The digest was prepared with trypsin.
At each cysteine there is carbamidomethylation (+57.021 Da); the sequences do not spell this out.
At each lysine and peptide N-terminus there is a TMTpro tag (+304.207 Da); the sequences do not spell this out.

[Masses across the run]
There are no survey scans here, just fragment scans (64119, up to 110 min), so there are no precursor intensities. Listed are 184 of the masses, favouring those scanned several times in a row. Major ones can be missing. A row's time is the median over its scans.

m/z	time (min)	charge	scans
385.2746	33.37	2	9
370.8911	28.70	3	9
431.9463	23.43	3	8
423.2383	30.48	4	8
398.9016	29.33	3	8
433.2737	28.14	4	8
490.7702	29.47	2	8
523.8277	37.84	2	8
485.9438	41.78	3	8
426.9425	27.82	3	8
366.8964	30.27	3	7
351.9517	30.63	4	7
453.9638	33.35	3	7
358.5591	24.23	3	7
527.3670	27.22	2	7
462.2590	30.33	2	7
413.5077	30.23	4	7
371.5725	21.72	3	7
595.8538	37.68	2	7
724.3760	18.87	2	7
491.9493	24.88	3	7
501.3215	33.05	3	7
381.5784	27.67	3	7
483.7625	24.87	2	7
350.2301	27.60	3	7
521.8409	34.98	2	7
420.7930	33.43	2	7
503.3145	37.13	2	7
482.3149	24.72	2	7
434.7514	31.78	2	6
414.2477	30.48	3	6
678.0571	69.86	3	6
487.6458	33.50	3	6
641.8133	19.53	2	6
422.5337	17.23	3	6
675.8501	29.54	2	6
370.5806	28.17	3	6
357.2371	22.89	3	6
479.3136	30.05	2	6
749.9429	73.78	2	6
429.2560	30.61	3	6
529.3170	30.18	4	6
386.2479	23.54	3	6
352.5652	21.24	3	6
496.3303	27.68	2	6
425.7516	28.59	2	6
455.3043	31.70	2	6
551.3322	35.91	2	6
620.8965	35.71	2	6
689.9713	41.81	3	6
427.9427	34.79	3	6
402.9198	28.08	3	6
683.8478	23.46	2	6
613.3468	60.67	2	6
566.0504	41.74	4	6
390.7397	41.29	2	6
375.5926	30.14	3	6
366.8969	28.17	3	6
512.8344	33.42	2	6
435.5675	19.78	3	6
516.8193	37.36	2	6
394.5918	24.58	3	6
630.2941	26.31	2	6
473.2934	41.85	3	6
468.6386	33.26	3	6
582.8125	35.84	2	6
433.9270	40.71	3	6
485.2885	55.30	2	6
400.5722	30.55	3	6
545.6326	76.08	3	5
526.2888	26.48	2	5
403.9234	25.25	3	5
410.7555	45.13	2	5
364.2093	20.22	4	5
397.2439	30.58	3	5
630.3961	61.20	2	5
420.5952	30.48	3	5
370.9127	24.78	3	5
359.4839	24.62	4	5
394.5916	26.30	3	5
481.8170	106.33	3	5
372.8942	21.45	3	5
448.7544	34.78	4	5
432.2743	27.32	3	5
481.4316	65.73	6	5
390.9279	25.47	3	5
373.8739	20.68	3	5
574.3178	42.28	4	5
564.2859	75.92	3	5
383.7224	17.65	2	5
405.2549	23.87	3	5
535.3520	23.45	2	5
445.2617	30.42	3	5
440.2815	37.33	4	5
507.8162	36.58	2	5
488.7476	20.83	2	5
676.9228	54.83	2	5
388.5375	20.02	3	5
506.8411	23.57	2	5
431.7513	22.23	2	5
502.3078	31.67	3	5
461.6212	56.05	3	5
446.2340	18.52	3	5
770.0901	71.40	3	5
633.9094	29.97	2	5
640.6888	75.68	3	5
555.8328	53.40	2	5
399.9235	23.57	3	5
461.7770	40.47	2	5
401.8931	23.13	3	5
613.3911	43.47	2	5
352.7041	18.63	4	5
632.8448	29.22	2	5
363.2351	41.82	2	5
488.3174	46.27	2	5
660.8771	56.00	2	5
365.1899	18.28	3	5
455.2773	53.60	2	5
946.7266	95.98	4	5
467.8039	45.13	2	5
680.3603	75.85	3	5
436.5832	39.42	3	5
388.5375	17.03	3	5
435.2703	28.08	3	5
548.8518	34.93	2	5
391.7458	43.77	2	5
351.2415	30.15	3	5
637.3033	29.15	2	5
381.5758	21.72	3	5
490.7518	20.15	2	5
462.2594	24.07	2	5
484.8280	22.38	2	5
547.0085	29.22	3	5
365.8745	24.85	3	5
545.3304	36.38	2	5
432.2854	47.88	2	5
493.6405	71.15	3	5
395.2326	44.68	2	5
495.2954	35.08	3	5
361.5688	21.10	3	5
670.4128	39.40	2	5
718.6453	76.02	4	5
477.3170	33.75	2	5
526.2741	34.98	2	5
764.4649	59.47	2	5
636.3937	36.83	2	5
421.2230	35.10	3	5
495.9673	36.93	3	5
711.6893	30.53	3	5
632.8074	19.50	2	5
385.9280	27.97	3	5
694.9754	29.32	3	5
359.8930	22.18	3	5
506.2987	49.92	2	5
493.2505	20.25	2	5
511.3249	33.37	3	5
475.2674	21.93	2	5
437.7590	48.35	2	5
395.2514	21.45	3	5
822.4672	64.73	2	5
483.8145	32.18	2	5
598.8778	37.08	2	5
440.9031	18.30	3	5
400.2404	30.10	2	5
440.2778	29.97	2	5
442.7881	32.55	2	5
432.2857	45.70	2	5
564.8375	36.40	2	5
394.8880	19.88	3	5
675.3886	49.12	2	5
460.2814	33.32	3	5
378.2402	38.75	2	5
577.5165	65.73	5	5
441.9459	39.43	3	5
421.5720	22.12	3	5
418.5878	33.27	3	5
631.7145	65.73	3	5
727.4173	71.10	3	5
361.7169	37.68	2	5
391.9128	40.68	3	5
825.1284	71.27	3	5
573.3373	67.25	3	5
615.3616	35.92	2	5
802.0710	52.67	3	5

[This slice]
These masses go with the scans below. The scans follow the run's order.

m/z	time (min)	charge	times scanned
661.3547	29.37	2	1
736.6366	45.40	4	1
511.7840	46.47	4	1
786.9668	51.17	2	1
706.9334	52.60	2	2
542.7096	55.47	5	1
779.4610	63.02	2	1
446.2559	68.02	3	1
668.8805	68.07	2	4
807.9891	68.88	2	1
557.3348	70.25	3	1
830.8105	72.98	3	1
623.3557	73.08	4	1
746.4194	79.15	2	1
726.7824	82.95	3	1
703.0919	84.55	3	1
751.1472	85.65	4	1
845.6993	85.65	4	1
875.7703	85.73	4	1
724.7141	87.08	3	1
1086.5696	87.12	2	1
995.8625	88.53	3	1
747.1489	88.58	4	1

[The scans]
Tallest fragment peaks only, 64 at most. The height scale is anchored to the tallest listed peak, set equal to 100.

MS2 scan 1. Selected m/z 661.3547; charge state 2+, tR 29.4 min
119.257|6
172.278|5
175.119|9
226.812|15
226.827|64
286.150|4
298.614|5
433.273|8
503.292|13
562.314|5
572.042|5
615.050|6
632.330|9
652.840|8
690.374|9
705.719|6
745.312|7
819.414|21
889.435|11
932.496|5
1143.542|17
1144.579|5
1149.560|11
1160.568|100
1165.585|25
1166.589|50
Proposed peptides: {"QQEELSQR": "near certain, 99%"}
Fragment annotation:
175.119 y1
286.150 y2-NH3
433.273 b1
503.292 y4
632.330 y5
652.840 precursor-NH3++
690.374 b3
819.414 b4
889.435 y7
932.496 b5

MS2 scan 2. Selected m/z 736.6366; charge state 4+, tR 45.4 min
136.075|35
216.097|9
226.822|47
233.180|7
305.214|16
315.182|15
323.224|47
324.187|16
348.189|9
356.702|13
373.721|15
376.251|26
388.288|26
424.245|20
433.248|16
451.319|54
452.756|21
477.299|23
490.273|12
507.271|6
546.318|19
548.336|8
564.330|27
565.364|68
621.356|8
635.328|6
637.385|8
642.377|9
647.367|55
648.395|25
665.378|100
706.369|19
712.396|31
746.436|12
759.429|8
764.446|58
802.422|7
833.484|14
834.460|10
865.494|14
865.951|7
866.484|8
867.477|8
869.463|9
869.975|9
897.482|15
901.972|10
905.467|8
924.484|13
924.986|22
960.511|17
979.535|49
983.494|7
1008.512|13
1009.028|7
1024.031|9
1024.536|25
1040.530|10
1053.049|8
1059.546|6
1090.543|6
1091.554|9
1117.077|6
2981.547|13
Proposed peptides: {"AEQLFDFSYRLECYTPAPK": "toss-up, 50%"}
Fragment annotation:
136.075 imm. Y
305.214 cleaved tag
376.251 b1
451.319 y1
477.299 a2
635.328 y8++
746.436 b4
1090.543 y15-H2O++

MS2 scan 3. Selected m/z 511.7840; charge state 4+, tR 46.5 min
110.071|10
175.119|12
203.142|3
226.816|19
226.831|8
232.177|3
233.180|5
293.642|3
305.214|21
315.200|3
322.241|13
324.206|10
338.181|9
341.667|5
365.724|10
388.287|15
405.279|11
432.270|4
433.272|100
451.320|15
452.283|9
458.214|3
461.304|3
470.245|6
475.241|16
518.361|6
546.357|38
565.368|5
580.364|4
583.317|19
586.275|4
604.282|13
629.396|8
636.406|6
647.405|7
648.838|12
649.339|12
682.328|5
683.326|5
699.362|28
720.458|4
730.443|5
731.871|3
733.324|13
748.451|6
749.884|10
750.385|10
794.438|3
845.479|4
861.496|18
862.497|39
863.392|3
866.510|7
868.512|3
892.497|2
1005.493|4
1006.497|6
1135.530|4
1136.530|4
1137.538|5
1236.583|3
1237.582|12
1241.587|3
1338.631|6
Proposed peptides: {"QLTTMKEEHYR": "near certain, 99%"}
Fragment annotation:
110.071 imm. H
175.119 y1
293.642 y4-H2O++
305.214 cleaved tag
338.181 y2
405.279 a1
433.272 b1
458.214 y3-NH3
475.241 y3
518.361 a2
546.357 b2
583.317 y6++
586.275 y4-H2O
604.282 y4
629.396 b3-H2O
647.405 b3
648.838 y7++
649.339 y7++ iso1
699.362 y8++
720.458 a4
730.443 b4-H2O
733.324 y5
748.451 b4
749.884 y9++
750.385 y9++ iso1
794.438 int(TMKE)

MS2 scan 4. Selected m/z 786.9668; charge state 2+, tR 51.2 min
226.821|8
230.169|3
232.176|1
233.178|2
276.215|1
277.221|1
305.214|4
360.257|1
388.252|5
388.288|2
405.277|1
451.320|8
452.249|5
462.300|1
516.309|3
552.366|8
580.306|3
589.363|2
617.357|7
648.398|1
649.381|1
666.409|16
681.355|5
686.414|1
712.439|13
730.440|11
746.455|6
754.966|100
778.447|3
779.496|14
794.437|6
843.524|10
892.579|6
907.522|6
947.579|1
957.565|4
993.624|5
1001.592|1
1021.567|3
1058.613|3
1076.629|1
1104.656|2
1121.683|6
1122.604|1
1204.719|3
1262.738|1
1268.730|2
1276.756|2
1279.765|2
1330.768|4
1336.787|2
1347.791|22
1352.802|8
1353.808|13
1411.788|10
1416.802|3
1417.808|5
Proposed peptides: {"M[Oxidation]QTIINTK": "near certain, 99%"}
Fragment annotation:
305.214 cleaved tag
451.320 y1
452.249 b1
516.309 b2-CH4SO
552.366 y2
580.306 b2
617.357 b3-CH4SO
648.398 y3-H2O
649.381 y3-NH3
666.409 y3
681.355 b3
730.440 b4-CH4SO
754.966 precursor-CH4SO++
778.447 precursor-NH3++
779.496 y4
794.437 b4
843.524 b5-CH4SO
892.579 y5
907.522 b5
957.565 b6-CH4SO
993.624 y6
1021.567 b6
1058.613 b7-CH4SO
1104.656 y7-NH3
1121.683 y7
1122.604 b7

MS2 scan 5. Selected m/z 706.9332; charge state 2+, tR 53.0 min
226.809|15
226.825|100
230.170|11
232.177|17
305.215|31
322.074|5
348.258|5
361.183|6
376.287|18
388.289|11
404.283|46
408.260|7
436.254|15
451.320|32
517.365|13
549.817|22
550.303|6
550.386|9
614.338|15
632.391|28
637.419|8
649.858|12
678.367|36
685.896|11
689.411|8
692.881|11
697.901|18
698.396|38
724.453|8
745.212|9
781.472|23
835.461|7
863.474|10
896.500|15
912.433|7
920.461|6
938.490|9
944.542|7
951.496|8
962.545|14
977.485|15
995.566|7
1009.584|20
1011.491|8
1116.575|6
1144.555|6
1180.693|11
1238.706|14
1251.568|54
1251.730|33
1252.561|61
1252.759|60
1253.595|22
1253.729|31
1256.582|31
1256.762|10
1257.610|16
Proposed peptides: {"VIDGSSVK": "near certain, 99%"}
Fragment annotation:
305.215 cleaved tag
376.287 a1
404.283 b1
451.320 y1
517.365 b2
550.386 y2
632.391 b3
637.419 y3
689.411 b4
724.453 y4
781.472 y5
863.474 b6
896.500 y6
944.542 b7-H2O
962.545 b7
1009.584 y7

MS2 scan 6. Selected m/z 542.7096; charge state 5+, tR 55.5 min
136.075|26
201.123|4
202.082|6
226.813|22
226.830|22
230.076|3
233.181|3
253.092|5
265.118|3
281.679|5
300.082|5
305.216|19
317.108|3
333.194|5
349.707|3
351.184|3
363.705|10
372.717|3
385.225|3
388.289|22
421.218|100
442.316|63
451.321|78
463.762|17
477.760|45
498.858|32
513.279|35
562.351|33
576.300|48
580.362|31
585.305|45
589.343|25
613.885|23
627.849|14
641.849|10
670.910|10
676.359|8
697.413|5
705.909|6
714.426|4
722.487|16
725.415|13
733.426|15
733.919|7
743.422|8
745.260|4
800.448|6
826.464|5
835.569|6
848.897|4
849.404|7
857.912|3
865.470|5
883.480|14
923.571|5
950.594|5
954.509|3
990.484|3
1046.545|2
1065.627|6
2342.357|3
Proposed peptides: {"FHHDLASGISNDDLKK": "near certain, 99%"}
Fragment annotation:
201.123 int(IS)
202.082 int(SN)
230.076 int(ND)
253.092 int(HD)
305.216 cleaved tag
317.108 int(SND)
363.705 b3++
421.218 b4++
442.316 y2++
451.321 y1
477.760 b5++
498.858 y3++
513.279 b6++
576.300 b8-H2O++
585.305 b8++
589.343 b2
613.885 y5++
641.849 b9++
670.910 y6++
676.359 b10-H2O++
705.909 y7-NH3++
714.426 y7++
848.897 b13-NH3++
849.404 b13-NH3++ iso1
954.509 b5

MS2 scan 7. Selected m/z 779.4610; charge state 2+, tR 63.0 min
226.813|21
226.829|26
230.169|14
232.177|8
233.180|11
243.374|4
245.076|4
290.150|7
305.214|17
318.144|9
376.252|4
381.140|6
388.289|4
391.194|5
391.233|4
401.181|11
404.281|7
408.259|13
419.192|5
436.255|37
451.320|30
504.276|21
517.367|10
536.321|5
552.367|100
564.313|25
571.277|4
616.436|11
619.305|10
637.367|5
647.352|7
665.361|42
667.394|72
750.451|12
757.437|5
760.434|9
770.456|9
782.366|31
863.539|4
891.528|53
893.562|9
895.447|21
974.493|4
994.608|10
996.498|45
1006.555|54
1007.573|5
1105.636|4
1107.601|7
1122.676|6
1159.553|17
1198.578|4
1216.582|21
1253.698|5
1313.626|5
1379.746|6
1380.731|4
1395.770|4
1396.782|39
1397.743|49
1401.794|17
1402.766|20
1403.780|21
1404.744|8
Compared with scan 4, the neutral mass is about 15.01 Da lighter. Recurring here: that scan's y1 and y2. Shifted by that mass: scan 4's b6 to 1006.555, b7 to 1107.601.
Proposed peptides: {"MQTIIN[Deamidated]TK": "near certain, 99%"}
Fragment annotation:
305.214 cleaved tag
408.259 a1
436.255 b1
451.320 y1
536.321 a2
552.367 y2
564.313 b2
637.367 a3
647.352 b3-H2O
665.361 b3
667.394 y3
760.434 b4-H2O
770.456 precursor-H2O++
863.539 a5
891.528 b5
893.562 y5
994.608 y6
1006.555 b6
1105.636 y7-NH3
1107.601 b7
1122.676 y7

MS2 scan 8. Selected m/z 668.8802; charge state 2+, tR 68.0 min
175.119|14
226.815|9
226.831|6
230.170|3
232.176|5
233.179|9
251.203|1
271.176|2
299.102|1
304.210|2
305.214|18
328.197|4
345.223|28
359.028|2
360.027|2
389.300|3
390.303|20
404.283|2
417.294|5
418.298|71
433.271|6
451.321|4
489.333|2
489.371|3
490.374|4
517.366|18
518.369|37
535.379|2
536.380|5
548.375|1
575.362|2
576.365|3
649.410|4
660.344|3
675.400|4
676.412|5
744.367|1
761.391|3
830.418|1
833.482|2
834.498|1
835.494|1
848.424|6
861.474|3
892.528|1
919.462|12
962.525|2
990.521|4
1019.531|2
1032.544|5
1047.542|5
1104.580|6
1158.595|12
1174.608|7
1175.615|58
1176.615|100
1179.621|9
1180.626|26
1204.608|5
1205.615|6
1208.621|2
Proposed peptides: {"LASTWEGIR": "near certain, 99%"}
Fragment annotation:
175.119 y1
271.176 y2-NH3
305.214 cleaved tag
328.197 y3-NH3
345.223 y3
390.303 a1
418.298 b1
489.333 b2
548.375 a3
576.365 b3
660.344 y5
744.367 y6-NH3
761.391 y6
830.418 y7-H2O
848.424 y7
919.462 y8

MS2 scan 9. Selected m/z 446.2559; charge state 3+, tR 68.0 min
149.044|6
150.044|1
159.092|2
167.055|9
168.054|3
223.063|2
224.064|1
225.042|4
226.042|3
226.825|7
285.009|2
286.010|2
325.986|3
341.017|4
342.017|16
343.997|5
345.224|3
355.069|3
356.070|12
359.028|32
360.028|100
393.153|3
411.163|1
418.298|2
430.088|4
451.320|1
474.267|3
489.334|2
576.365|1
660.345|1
The same neutral mass as scan 8, at another charge and at about the same time. Recurring here: scan 8's b1, b2, b3, y3 and y5.
Proposed peptides: {"LASTWEGIR": "very likely, 90%"}
Fragment annotation:
159.092 imm. W
345.224 y3
418.298 b1
474.267 y4
489.334 b2
576.365 b3
660.345 y5

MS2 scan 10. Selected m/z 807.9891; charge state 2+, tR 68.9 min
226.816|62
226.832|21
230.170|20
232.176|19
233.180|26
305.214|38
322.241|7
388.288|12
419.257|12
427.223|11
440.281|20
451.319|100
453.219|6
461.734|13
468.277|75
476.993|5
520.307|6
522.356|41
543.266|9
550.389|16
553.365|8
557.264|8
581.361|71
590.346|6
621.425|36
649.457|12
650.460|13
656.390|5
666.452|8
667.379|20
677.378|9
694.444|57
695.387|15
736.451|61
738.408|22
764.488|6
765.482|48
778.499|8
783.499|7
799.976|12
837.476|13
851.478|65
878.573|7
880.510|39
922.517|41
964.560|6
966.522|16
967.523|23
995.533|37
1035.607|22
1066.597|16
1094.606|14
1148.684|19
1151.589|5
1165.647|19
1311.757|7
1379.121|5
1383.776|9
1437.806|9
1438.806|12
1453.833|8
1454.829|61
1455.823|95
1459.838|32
Proposed peptides: {"NTFAVEVVK": "very likely, 95%"}
Fragment annotation:
305.214 cleaved tag
419.257 b1
451.319 y1
520.307 b2
550.389 y2
590.346 y8-NH3++
649.457 y3
667.379 b3
738.408 b4
778.499 y4
837.476 b5
966.522 b6
Likely also present: YLLANDVAK (2+, m/z 807.99): y2 522.356, b2 581.361, y3 621.425, b3 694.444, y4 736.451, b4 765.482

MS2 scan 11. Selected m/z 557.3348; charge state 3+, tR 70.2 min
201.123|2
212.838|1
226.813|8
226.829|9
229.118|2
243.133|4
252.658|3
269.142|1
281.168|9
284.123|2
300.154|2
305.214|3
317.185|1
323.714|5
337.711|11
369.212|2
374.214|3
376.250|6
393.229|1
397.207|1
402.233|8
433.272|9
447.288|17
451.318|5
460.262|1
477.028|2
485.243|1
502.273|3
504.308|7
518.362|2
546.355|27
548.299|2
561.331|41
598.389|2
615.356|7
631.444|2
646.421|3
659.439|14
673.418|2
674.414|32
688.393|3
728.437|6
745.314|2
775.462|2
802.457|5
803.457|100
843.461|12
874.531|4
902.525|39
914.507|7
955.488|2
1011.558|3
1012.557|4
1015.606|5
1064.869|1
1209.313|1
Proposed peptides: {"AQGLEIM[Oxidation]RK": "near certain, 99%"}
Fragment annotation:
243.133 int(LE)
300.154 int(GLE)
305.214 cleaved tag
376.250 b1
451.318 y1
504.308 b2
561.331 b3
646.421 a4
674.414 b4
775.462 a5
803.457 b5

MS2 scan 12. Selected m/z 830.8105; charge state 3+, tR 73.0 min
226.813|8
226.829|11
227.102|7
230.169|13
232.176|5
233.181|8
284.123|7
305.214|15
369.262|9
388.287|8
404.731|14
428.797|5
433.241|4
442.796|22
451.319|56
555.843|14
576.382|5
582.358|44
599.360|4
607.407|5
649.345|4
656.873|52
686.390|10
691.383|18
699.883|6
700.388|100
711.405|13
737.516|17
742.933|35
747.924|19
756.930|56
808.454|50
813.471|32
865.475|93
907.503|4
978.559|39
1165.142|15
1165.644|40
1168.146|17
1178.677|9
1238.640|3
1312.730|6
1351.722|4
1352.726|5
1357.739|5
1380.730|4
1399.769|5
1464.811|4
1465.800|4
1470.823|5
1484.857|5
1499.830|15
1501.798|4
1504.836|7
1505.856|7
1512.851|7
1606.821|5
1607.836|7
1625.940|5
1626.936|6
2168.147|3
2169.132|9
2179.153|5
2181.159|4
Proposed peptides: {"KFPESDSILGPEMK": "near certain, 99%"}
Fragment annotation:
227.102 int(PE)
284.123 int(GPE)
305.214 cleaved tag
369.262 b1++
404.731 y4++
433.241 y5++
442.796 b2++
451.319 y1
555.843 b4++
582.358 y2
599.360 b5++
656.873 b6++
691.383 b7-H2O++
700.388 b7++
711.405 y3
737.516 b1
747.924 b8-H2O++
756.930 b8++
808.454 y4
813.471 b9++
865.475 y5
978.559 y6
1178.677 y8
1312.730 b6
1380.730 y10
1399.769 b7
1484.857 a8
1512.851 b8
1606.821 y12
1607.836 y12 iso1
1625.940 b9
1626.936 b9 iso1

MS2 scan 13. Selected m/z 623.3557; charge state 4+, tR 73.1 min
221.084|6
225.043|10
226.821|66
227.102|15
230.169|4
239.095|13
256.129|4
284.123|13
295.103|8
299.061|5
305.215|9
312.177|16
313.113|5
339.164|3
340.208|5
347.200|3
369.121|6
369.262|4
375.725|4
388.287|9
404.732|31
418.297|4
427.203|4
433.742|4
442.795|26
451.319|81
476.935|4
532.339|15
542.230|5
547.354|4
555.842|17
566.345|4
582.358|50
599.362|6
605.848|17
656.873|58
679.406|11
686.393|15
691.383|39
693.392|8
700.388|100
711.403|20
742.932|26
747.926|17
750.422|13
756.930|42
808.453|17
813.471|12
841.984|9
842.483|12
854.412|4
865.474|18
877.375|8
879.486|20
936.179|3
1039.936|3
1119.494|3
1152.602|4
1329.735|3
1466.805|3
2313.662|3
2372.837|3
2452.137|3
The same neutral mass as scan 12, in a different charge state and at about the same time. Recurring here: scan 12's b8++, b9++, y1, y2, y3, y4, y4++ and y5.
Proposed peptides: {"KFPESDSILGPEMK": "near certain, 99%"}
Fragment annotation:
227.102 int(PE)
284.123 int(GPE)
305.215 cleaved tag
347.200 y3-H2O++
369.262 b1++
404.732 y4++
442.795 b2++
451.319 y1
555.842 b4++
582.358 y2
599.362 b5++
656.873 b6++
691.383 b7-H2O++
693.392 y3-H2O
700.388 b7++
711.403 y3
747.926 b8-H2O++
756.930 b8++
808.453 y4
813.471 b9++
841.984 b10++
842.483 b10++ iso1
865.474 y5

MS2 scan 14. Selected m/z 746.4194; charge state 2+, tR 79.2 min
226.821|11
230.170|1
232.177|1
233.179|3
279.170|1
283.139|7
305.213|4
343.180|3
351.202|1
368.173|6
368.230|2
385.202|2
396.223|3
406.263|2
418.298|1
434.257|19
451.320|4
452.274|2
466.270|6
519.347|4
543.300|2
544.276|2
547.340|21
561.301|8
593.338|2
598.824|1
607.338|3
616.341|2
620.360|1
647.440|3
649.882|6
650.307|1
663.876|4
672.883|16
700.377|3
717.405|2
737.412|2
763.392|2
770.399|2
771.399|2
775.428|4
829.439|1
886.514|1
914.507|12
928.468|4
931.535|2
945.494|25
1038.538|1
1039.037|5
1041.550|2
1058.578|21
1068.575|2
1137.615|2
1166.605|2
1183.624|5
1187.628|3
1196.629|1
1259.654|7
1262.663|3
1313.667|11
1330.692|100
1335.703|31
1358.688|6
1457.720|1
Proposed peptides: {"EIPMRPGQLF": "near certain, 99%"}
Fragment annotation:
279.170 y2
283.139 int(PGQ)
305.213 cleaved tag
385.202 int(PMR)
396.223 int(PGQL)
406.263 a1
434.257 b1
466.270 b5++
519.347 a2
544.276 y5-NH3
547.340 b2
561.301 y5
598.824 b8-NH3++
607.338 b8++
663.876 b9++
700.377 y6-NH3
717.405 y6
737.412 precursor-H2O++
775.428 b4
914.507 b5-NH3
928.468 y8-NH3
931.535 b5
945.494 y8
1041.550 y9-NH3
1058.578 y9
1068.575 b7-NH3
1196.629 b8-NH3

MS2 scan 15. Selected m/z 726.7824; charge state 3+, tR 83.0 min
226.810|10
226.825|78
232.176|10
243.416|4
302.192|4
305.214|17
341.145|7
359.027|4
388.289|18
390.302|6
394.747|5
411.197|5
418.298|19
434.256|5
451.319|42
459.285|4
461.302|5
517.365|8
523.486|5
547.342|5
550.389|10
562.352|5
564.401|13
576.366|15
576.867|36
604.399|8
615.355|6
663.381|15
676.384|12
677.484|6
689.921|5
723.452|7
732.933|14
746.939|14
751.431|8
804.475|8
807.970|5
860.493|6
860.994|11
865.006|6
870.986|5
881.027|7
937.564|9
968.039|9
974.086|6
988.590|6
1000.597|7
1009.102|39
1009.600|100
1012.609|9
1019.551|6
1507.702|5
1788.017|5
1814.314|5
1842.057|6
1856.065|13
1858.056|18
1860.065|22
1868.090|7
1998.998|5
Proposed peptides: {"LVSEALAEREVLLK": "near certain, 99%"}
Fragment annotation:
305.214 cleaved tag
390.302 a1
418.298 b1
451.319 y1
517.365 b2
564.401 y2
604.399 b3
677.484 y3
723.452 y10++
751.431 b11++
804.475 b5
807.970 b12++
881.027 y13++
988.590 b7

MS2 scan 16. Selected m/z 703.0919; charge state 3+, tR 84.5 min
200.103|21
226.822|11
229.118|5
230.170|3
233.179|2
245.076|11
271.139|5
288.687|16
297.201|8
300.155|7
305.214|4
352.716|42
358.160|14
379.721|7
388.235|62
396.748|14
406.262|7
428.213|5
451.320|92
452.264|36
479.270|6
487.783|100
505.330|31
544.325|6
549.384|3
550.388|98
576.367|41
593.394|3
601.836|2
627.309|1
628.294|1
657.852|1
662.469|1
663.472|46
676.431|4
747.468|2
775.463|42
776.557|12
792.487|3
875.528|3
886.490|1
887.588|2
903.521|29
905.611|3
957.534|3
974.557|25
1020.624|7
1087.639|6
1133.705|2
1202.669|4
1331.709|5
Proposed peptides: {"TVAQAQALDELLVK": "near certain, 98%"}
Fragment annotation:
200.103 int(AQ)
229.118 int(LD)
245.076 int(DE)
271.139 int(AQA)
300.155 int(ALD)
305.214 cleaved tag
358.160 int(LDE)
406.262 b1
428.213 int(QALD)
451.320 y1
505.330 b2
550.388 y2
576.367 b3
663.472 y3
747.468 a5
775.463 b5
776.557 y4
875.528 a6
886.490 b6-NH3
887.588 y5-H2O
903.521 b6
957.534 b7-NH3
974.557 b7
1020.624 y6
1087.639 b8
1133.705 y7
1202.669 b9
1331.709 b10

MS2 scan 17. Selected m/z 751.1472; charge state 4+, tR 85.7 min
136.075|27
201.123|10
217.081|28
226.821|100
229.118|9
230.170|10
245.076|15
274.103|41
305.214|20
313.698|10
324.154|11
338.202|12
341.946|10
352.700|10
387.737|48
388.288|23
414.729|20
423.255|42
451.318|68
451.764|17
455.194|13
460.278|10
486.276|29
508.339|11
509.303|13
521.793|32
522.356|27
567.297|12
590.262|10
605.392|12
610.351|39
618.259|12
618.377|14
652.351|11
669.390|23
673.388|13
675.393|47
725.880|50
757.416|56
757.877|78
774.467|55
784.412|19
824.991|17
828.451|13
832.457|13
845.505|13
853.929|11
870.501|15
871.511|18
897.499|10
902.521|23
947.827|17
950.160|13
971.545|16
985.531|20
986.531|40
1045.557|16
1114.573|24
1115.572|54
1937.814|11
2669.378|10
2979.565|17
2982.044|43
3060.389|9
Proposed peptides: {"ELAGVAGCAVAIAPPEMYIDM[Oxidation]AK": "near certain, 99%"}
Fragment annotation:
136.075 imm. Y
305.214 cleaved tag
324.154 int(PPE)
451.318 y1
455.194 int(PPEM)
522.356 y2
605.392 y3-CH4SO
618.259 int(PPEMY)
618.377 b3
669.390 y3
675.393 b4
725.880 y10-CH4SO++
757.877 y10++
774.467 b5
784.412 y4
845.505 b6
897.499 y5
902.521 b7
1115.572 b9-H2O

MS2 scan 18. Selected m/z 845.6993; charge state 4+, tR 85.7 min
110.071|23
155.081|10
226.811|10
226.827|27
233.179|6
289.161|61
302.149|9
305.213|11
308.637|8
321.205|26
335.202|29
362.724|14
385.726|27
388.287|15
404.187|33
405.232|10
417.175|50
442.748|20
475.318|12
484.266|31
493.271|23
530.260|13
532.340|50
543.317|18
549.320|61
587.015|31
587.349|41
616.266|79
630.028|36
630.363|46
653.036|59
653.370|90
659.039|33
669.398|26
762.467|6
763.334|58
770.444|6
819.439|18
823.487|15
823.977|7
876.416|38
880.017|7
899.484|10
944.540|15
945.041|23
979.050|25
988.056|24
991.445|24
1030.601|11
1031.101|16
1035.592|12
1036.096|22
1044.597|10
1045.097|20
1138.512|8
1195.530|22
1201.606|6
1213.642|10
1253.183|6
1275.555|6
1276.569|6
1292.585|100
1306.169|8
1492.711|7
Proposed peptides: {"GLGHTGGTLDKLESIPGFDIFPDDNR": "near certain, 99%"}
Fragment annotation:
110.071 imm. H
155.081 int(PG)
289.161 y2
302.149 int(PGF)
305.213 cleaved tag
308.637 y5++
335.202 b4++
385.726 b5++
404.187 y3
405.232 b6-H2O++
417.175 int(PGFD)
442.748 b7++
475.318 b2
484.266 b8-H2O++
493.271 b8++
530.260 int(PGFDI)
532.340 b3
549.320 b11+++
587.015 b12+++
587.349 b12+++ iso1
616.266 y5
630.028 b13+++
630.363 b13+++ iso1
659.039 b14+++
669.398 b4
762.467 int(TLDK)
763.334 y6
770.444 b5
876.416 y7
880.017 b12++
944.540 b13++
945.041 b13++ iso1
979.050 b14-H2O++
988.056 b14++
991.445 y8
1035.592 b15-H2O++
1036.096 b15-H2O++ iso1
1044.597 b15++
1045.097 b15++ iso1
1138.512 y9
1195.530 y10
1213.642 b10
1275.555 y11-NH3
1276.569 y11-NH3 iso1
1292.585 y11
1492.711 y13

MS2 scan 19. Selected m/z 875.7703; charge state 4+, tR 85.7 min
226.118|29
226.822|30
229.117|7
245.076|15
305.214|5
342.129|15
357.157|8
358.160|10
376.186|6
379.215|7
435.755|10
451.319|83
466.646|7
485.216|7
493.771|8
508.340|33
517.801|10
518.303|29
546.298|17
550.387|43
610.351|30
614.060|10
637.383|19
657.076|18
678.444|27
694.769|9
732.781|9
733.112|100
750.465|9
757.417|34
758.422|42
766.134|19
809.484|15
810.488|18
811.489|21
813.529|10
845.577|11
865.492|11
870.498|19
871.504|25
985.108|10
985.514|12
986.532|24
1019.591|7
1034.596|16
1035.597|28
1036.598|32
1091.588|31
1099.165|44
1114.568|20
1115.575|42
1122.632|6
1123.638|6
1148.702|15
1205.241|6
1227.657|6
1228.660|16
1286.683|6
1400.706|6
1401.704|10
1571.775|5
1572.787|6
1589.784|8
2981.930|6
Proposed peptides: {"KIKDLDITELDVLPEDLEGK": "near certain, 99%"}
Fragment annotation:
229.117 int(DL)
245.076 int(ED)
305.214 cleaved tag
342.129 int(PED)
358.160 int(ELD)
451.319 y1
466.646 b4+++
508.340 y2
546.298 y7++
614.060 b8+++
637.383 y3
657.076 b9+++
694.769 b10+++
733.112 b11+++
750.465 y4
757.417 y11-H2O++
766.134 b12+++
813.529 b6++
865.492 y5
871.504 precursor-NH3++++
985.108 b9++
986.532 y15-H2O++
1091.588 y7
1099.165 b11++
1148.702 b12++
1205.241 b13++
Likely also present: GTFFLDEIGDTSPQMQVK (3+, m/z 874.46): y2 550.387, b3 610.351, y3 678.444, y4 809.484, b5 870.498, y6 1034.596, b7 1114.568, b8 1227.657

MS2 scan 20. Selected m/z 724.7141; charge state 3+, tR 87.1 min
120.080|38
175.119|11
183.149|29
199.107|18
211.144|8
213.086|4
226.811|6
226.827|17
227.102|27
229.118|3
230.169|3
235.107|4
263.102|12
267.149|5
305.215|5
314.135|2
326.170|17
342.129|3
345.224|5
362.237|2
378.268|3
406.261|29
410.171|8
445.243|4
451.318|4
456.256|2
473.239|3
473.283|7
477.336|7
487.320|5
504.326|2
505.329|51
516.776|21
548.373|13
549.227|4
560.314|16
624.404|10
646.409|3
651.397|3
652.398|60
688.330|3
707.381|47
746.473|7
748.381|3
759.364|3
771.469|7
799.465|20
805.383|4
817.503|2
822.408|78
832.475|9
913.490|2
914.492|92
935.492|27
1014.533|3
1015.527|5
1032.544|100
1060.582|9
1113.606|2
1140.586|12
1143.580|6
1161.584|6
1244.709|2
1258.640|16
Proposed peptides: {"TVFFDPEPIDFSQAVR": "near certain, 99%"}
Fragment annotation:
120.080 imm. F
175.119 y1
183.149 int(PI-CO)
199.107 int(PE-CO)
211.144 int(PI)
213.086 int(DP)
227.102 int(PE)
229.118 int(ID)
235.107 int(FS)
263.102 int(FD)
305.215 cleaved tag
326.170 int(PID)
342.129 int(DPE)
345.224 y3
378.268 a1
406.261 b1
410.171 int(FFD)
456.256 y4-NH3
473.239 int(PIDF)
473.283 y4
477.336 a2
487.320 b2-H2O
505.329 b2
516.776 y9++
560.314 y5
624.404 a3
652.398 b3
688.330 int(PIDFSQ)
707.381 y6
771.469 a4
799.465 b4
805.383 y7-NH3
822.408 y7
914.492 b5
935.492 y8
1014.533 y9-H2O
1015.527 y9-NH3
1032.544 y9
1140.586 b7
1143.580 y10-H2O
1161.584 y10
1258.640 y11

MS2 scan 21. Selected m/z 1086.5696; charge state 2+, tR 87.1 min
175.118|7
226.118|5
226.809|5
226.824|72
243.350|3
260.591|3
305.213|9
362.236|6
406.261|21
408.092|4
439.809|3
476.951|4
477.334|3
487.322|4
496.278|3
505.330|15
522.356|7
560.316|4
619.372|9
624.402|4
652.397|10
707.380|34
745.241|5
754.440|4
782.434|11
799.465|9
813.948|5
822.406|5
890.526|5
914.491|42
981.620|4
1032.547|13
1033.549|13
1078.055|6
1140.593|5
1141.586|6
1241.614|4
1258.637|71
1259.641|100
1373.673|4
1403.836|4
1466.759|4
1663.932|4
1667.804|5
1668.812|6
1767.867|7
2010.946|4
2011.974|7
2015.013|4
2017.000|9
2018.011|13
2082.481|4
Same neutral mass as scan 20, at another charge and at about the same time. Recurring here: scan 20's b5, b7, y1, y5, y6, y7, y9 and y11.
Proposed peptides: {"TVFFDPEPIDFSQAVR": "near certain, 99%"}
Fragment annotation:
175.118 y1
305.213 cleaved tag
406.261 b1
477.334 a2
487.322 b2-H2O
505.330 b2
560.316 y5
624.402 a3
652.397 b3
707.380 y6
799.465 b4
822.406 y7
914.491 b5
1032.547 y9
1033.549 y9 iso1
1078.055 precursor-NH3++
1140.593 b7
1241.614 y11-NH3
1258.637 y11
1259.641 y11 iso1
1373.673 y12
1667.804 y14
1668.812 y14 iso1

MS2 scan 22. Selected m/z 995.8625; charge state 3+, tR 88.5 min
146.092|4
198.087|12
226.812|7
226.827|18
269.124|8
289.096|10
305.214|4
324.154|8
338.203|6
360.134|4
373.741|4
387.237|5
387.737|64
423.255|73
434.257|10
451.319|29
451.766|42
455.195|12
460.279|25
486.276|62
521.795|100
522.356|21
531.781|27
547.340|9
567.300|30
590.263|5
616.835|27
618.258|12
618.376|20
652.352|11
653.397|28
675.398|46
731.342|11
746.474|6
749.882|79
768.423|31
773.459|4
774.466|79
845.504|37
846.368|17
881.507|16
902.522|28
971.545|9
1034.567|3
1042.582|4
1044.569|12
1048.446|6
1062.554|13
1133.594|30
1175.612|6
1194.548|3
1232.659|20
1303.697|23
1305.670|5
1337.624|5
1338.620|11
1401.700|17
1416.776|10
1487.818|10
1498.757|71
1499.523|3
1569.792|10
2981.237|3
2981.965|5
Relative to scan 17, this peptide measures about 15.99 Da lighter. Shared peaks include that scan's b3, b4, b5, b6, b7, y1 and y2. Shifted by that mass, divided by the ion's charge: scan 17's y3 to 653.397, y4 to 768.423, y5 to 881.507, y10++ to 749.882.
Proposed peptides: {"ELAGVAGCAVAIAPPEMYIDMAK": "near certain, 99%"}
Fragment annotation:
289.096 int(AGC)
305.214 cleaved tag
324.154 int(PPE)
360.134 int(AGCA)
434.257 b1
451.319 y1
455.195 int(PPEM)
522.356 y2
547.340 b2
618.258 int(PPEMY)
618.376 b3
653.397 y3
675.398 b4
731.342 int(PPEMYI)
746.474 a5
749.882 y10++
768.423 y4
774.466 b5
845.504 b6
881.507 y5
902.522 b7
1034.567 a8
1044.569 y6
1062.554 b8
1133.594 b9
1175.612 y7
1232.659 b10
1303.697 b11
1401.700 y9
1416.776 b12
1487.818 b13
1498.757 y10
1569.792 y11

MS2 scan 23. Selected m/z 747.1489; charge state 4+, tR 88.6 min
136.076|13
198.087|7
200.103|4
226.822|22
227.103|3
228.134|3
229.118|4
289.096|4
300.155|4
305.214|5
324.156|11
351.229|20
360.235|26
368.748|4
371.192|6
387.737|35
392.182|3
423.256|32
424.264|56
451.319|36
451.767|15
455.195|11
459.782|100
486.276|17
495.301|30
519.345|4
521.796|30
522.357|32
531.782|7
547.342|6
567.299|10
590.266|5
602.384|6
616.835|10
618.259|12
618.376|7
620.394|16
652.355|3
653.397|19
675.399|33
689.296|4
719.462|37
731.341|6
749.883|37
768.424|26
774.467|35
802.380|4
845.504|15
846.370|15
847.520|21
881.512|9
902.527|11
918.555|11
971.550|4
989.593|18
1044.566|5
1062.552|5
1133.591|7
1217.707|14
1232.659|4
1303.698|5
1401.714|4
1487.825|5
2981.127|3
The same neutral mass as scan 22, in a different charge state and at about the same time. Shared peaks include scan 22's y1, y2, y3, y4, y5, y6, y9 and y10++.
Proposed peptides: {"ELAGVAGCAVAIAPPEMYIDMAK": "near certain, 99%"}
Fragment annotation:
136.076 imm. Y
228.134 int(AGV)
289.096 int(AGC)
305.214 cleaved tag
324.156 int(PPE)
392.182 int(YID)
451.319 y1
455.195 int(PPEM)
519.345 a2
522.357 y2
547.342 b2
618.259 int(PPEMY)
618.376 b3
653.397 y3
675.399 b4
731.341 int(PPEMYI)
749.883 y10++
768.424 y4
774.467 b5
845.504 b6
881.512 y5
902.527 b7
1044.566 y6
1062.552 b8
1133.591 b9
1232.659 b10
1303.698 b11
1401.714 y9
1487.825 b13

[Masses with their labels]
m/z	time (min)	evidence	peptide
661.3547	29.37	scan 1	QQEELSQR
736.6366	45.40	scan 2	AEQLFDFSYRLECYTPAPK (uncertain)
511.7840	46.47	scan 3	QLTTMKEEHYR
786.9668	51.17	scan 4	M[Oxidation]QTIINTK
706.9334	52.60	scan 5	VIDGSSVK
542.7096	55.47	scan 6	FHHDLASGISNDDLKK
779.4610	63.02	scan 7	MQTIIN[Deamidated]TK
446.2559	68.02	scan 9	LASTWEGIR
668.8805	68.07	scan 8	LASTWEGIR
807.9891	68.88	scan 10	NTFAVEVVK
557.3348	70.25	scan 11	AQGLEIM[Oxidation]RK
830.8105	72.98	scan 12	KFPESDSILGPEMK
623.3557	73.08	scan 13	KFPESDSILGPEMK
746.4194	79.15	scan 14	EIPMRPGQLF
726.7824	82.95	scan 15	LVSEALAEREVLLK
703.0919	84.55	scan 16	TVAQAQALDELLVK
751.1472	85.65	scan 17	ELAGVAGCAVAIAPPEMYIDM[Oxidation]AK
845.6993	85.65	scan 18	GLGHTGGTLDKLESIPGFDIFPDDNR
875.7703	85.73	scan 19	KIKDLDITELDVLPEDLEGK
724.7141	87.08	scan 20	TVFFDPEPIDFSQAVR
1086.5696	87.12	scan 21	TVFFDPEPIDFSQAVR
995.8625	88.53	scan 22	ELAGVAGCAVAIAPPEMYIDMAK
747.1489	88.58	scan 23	ELAGVAGCAVAIAPPEMYIDMAK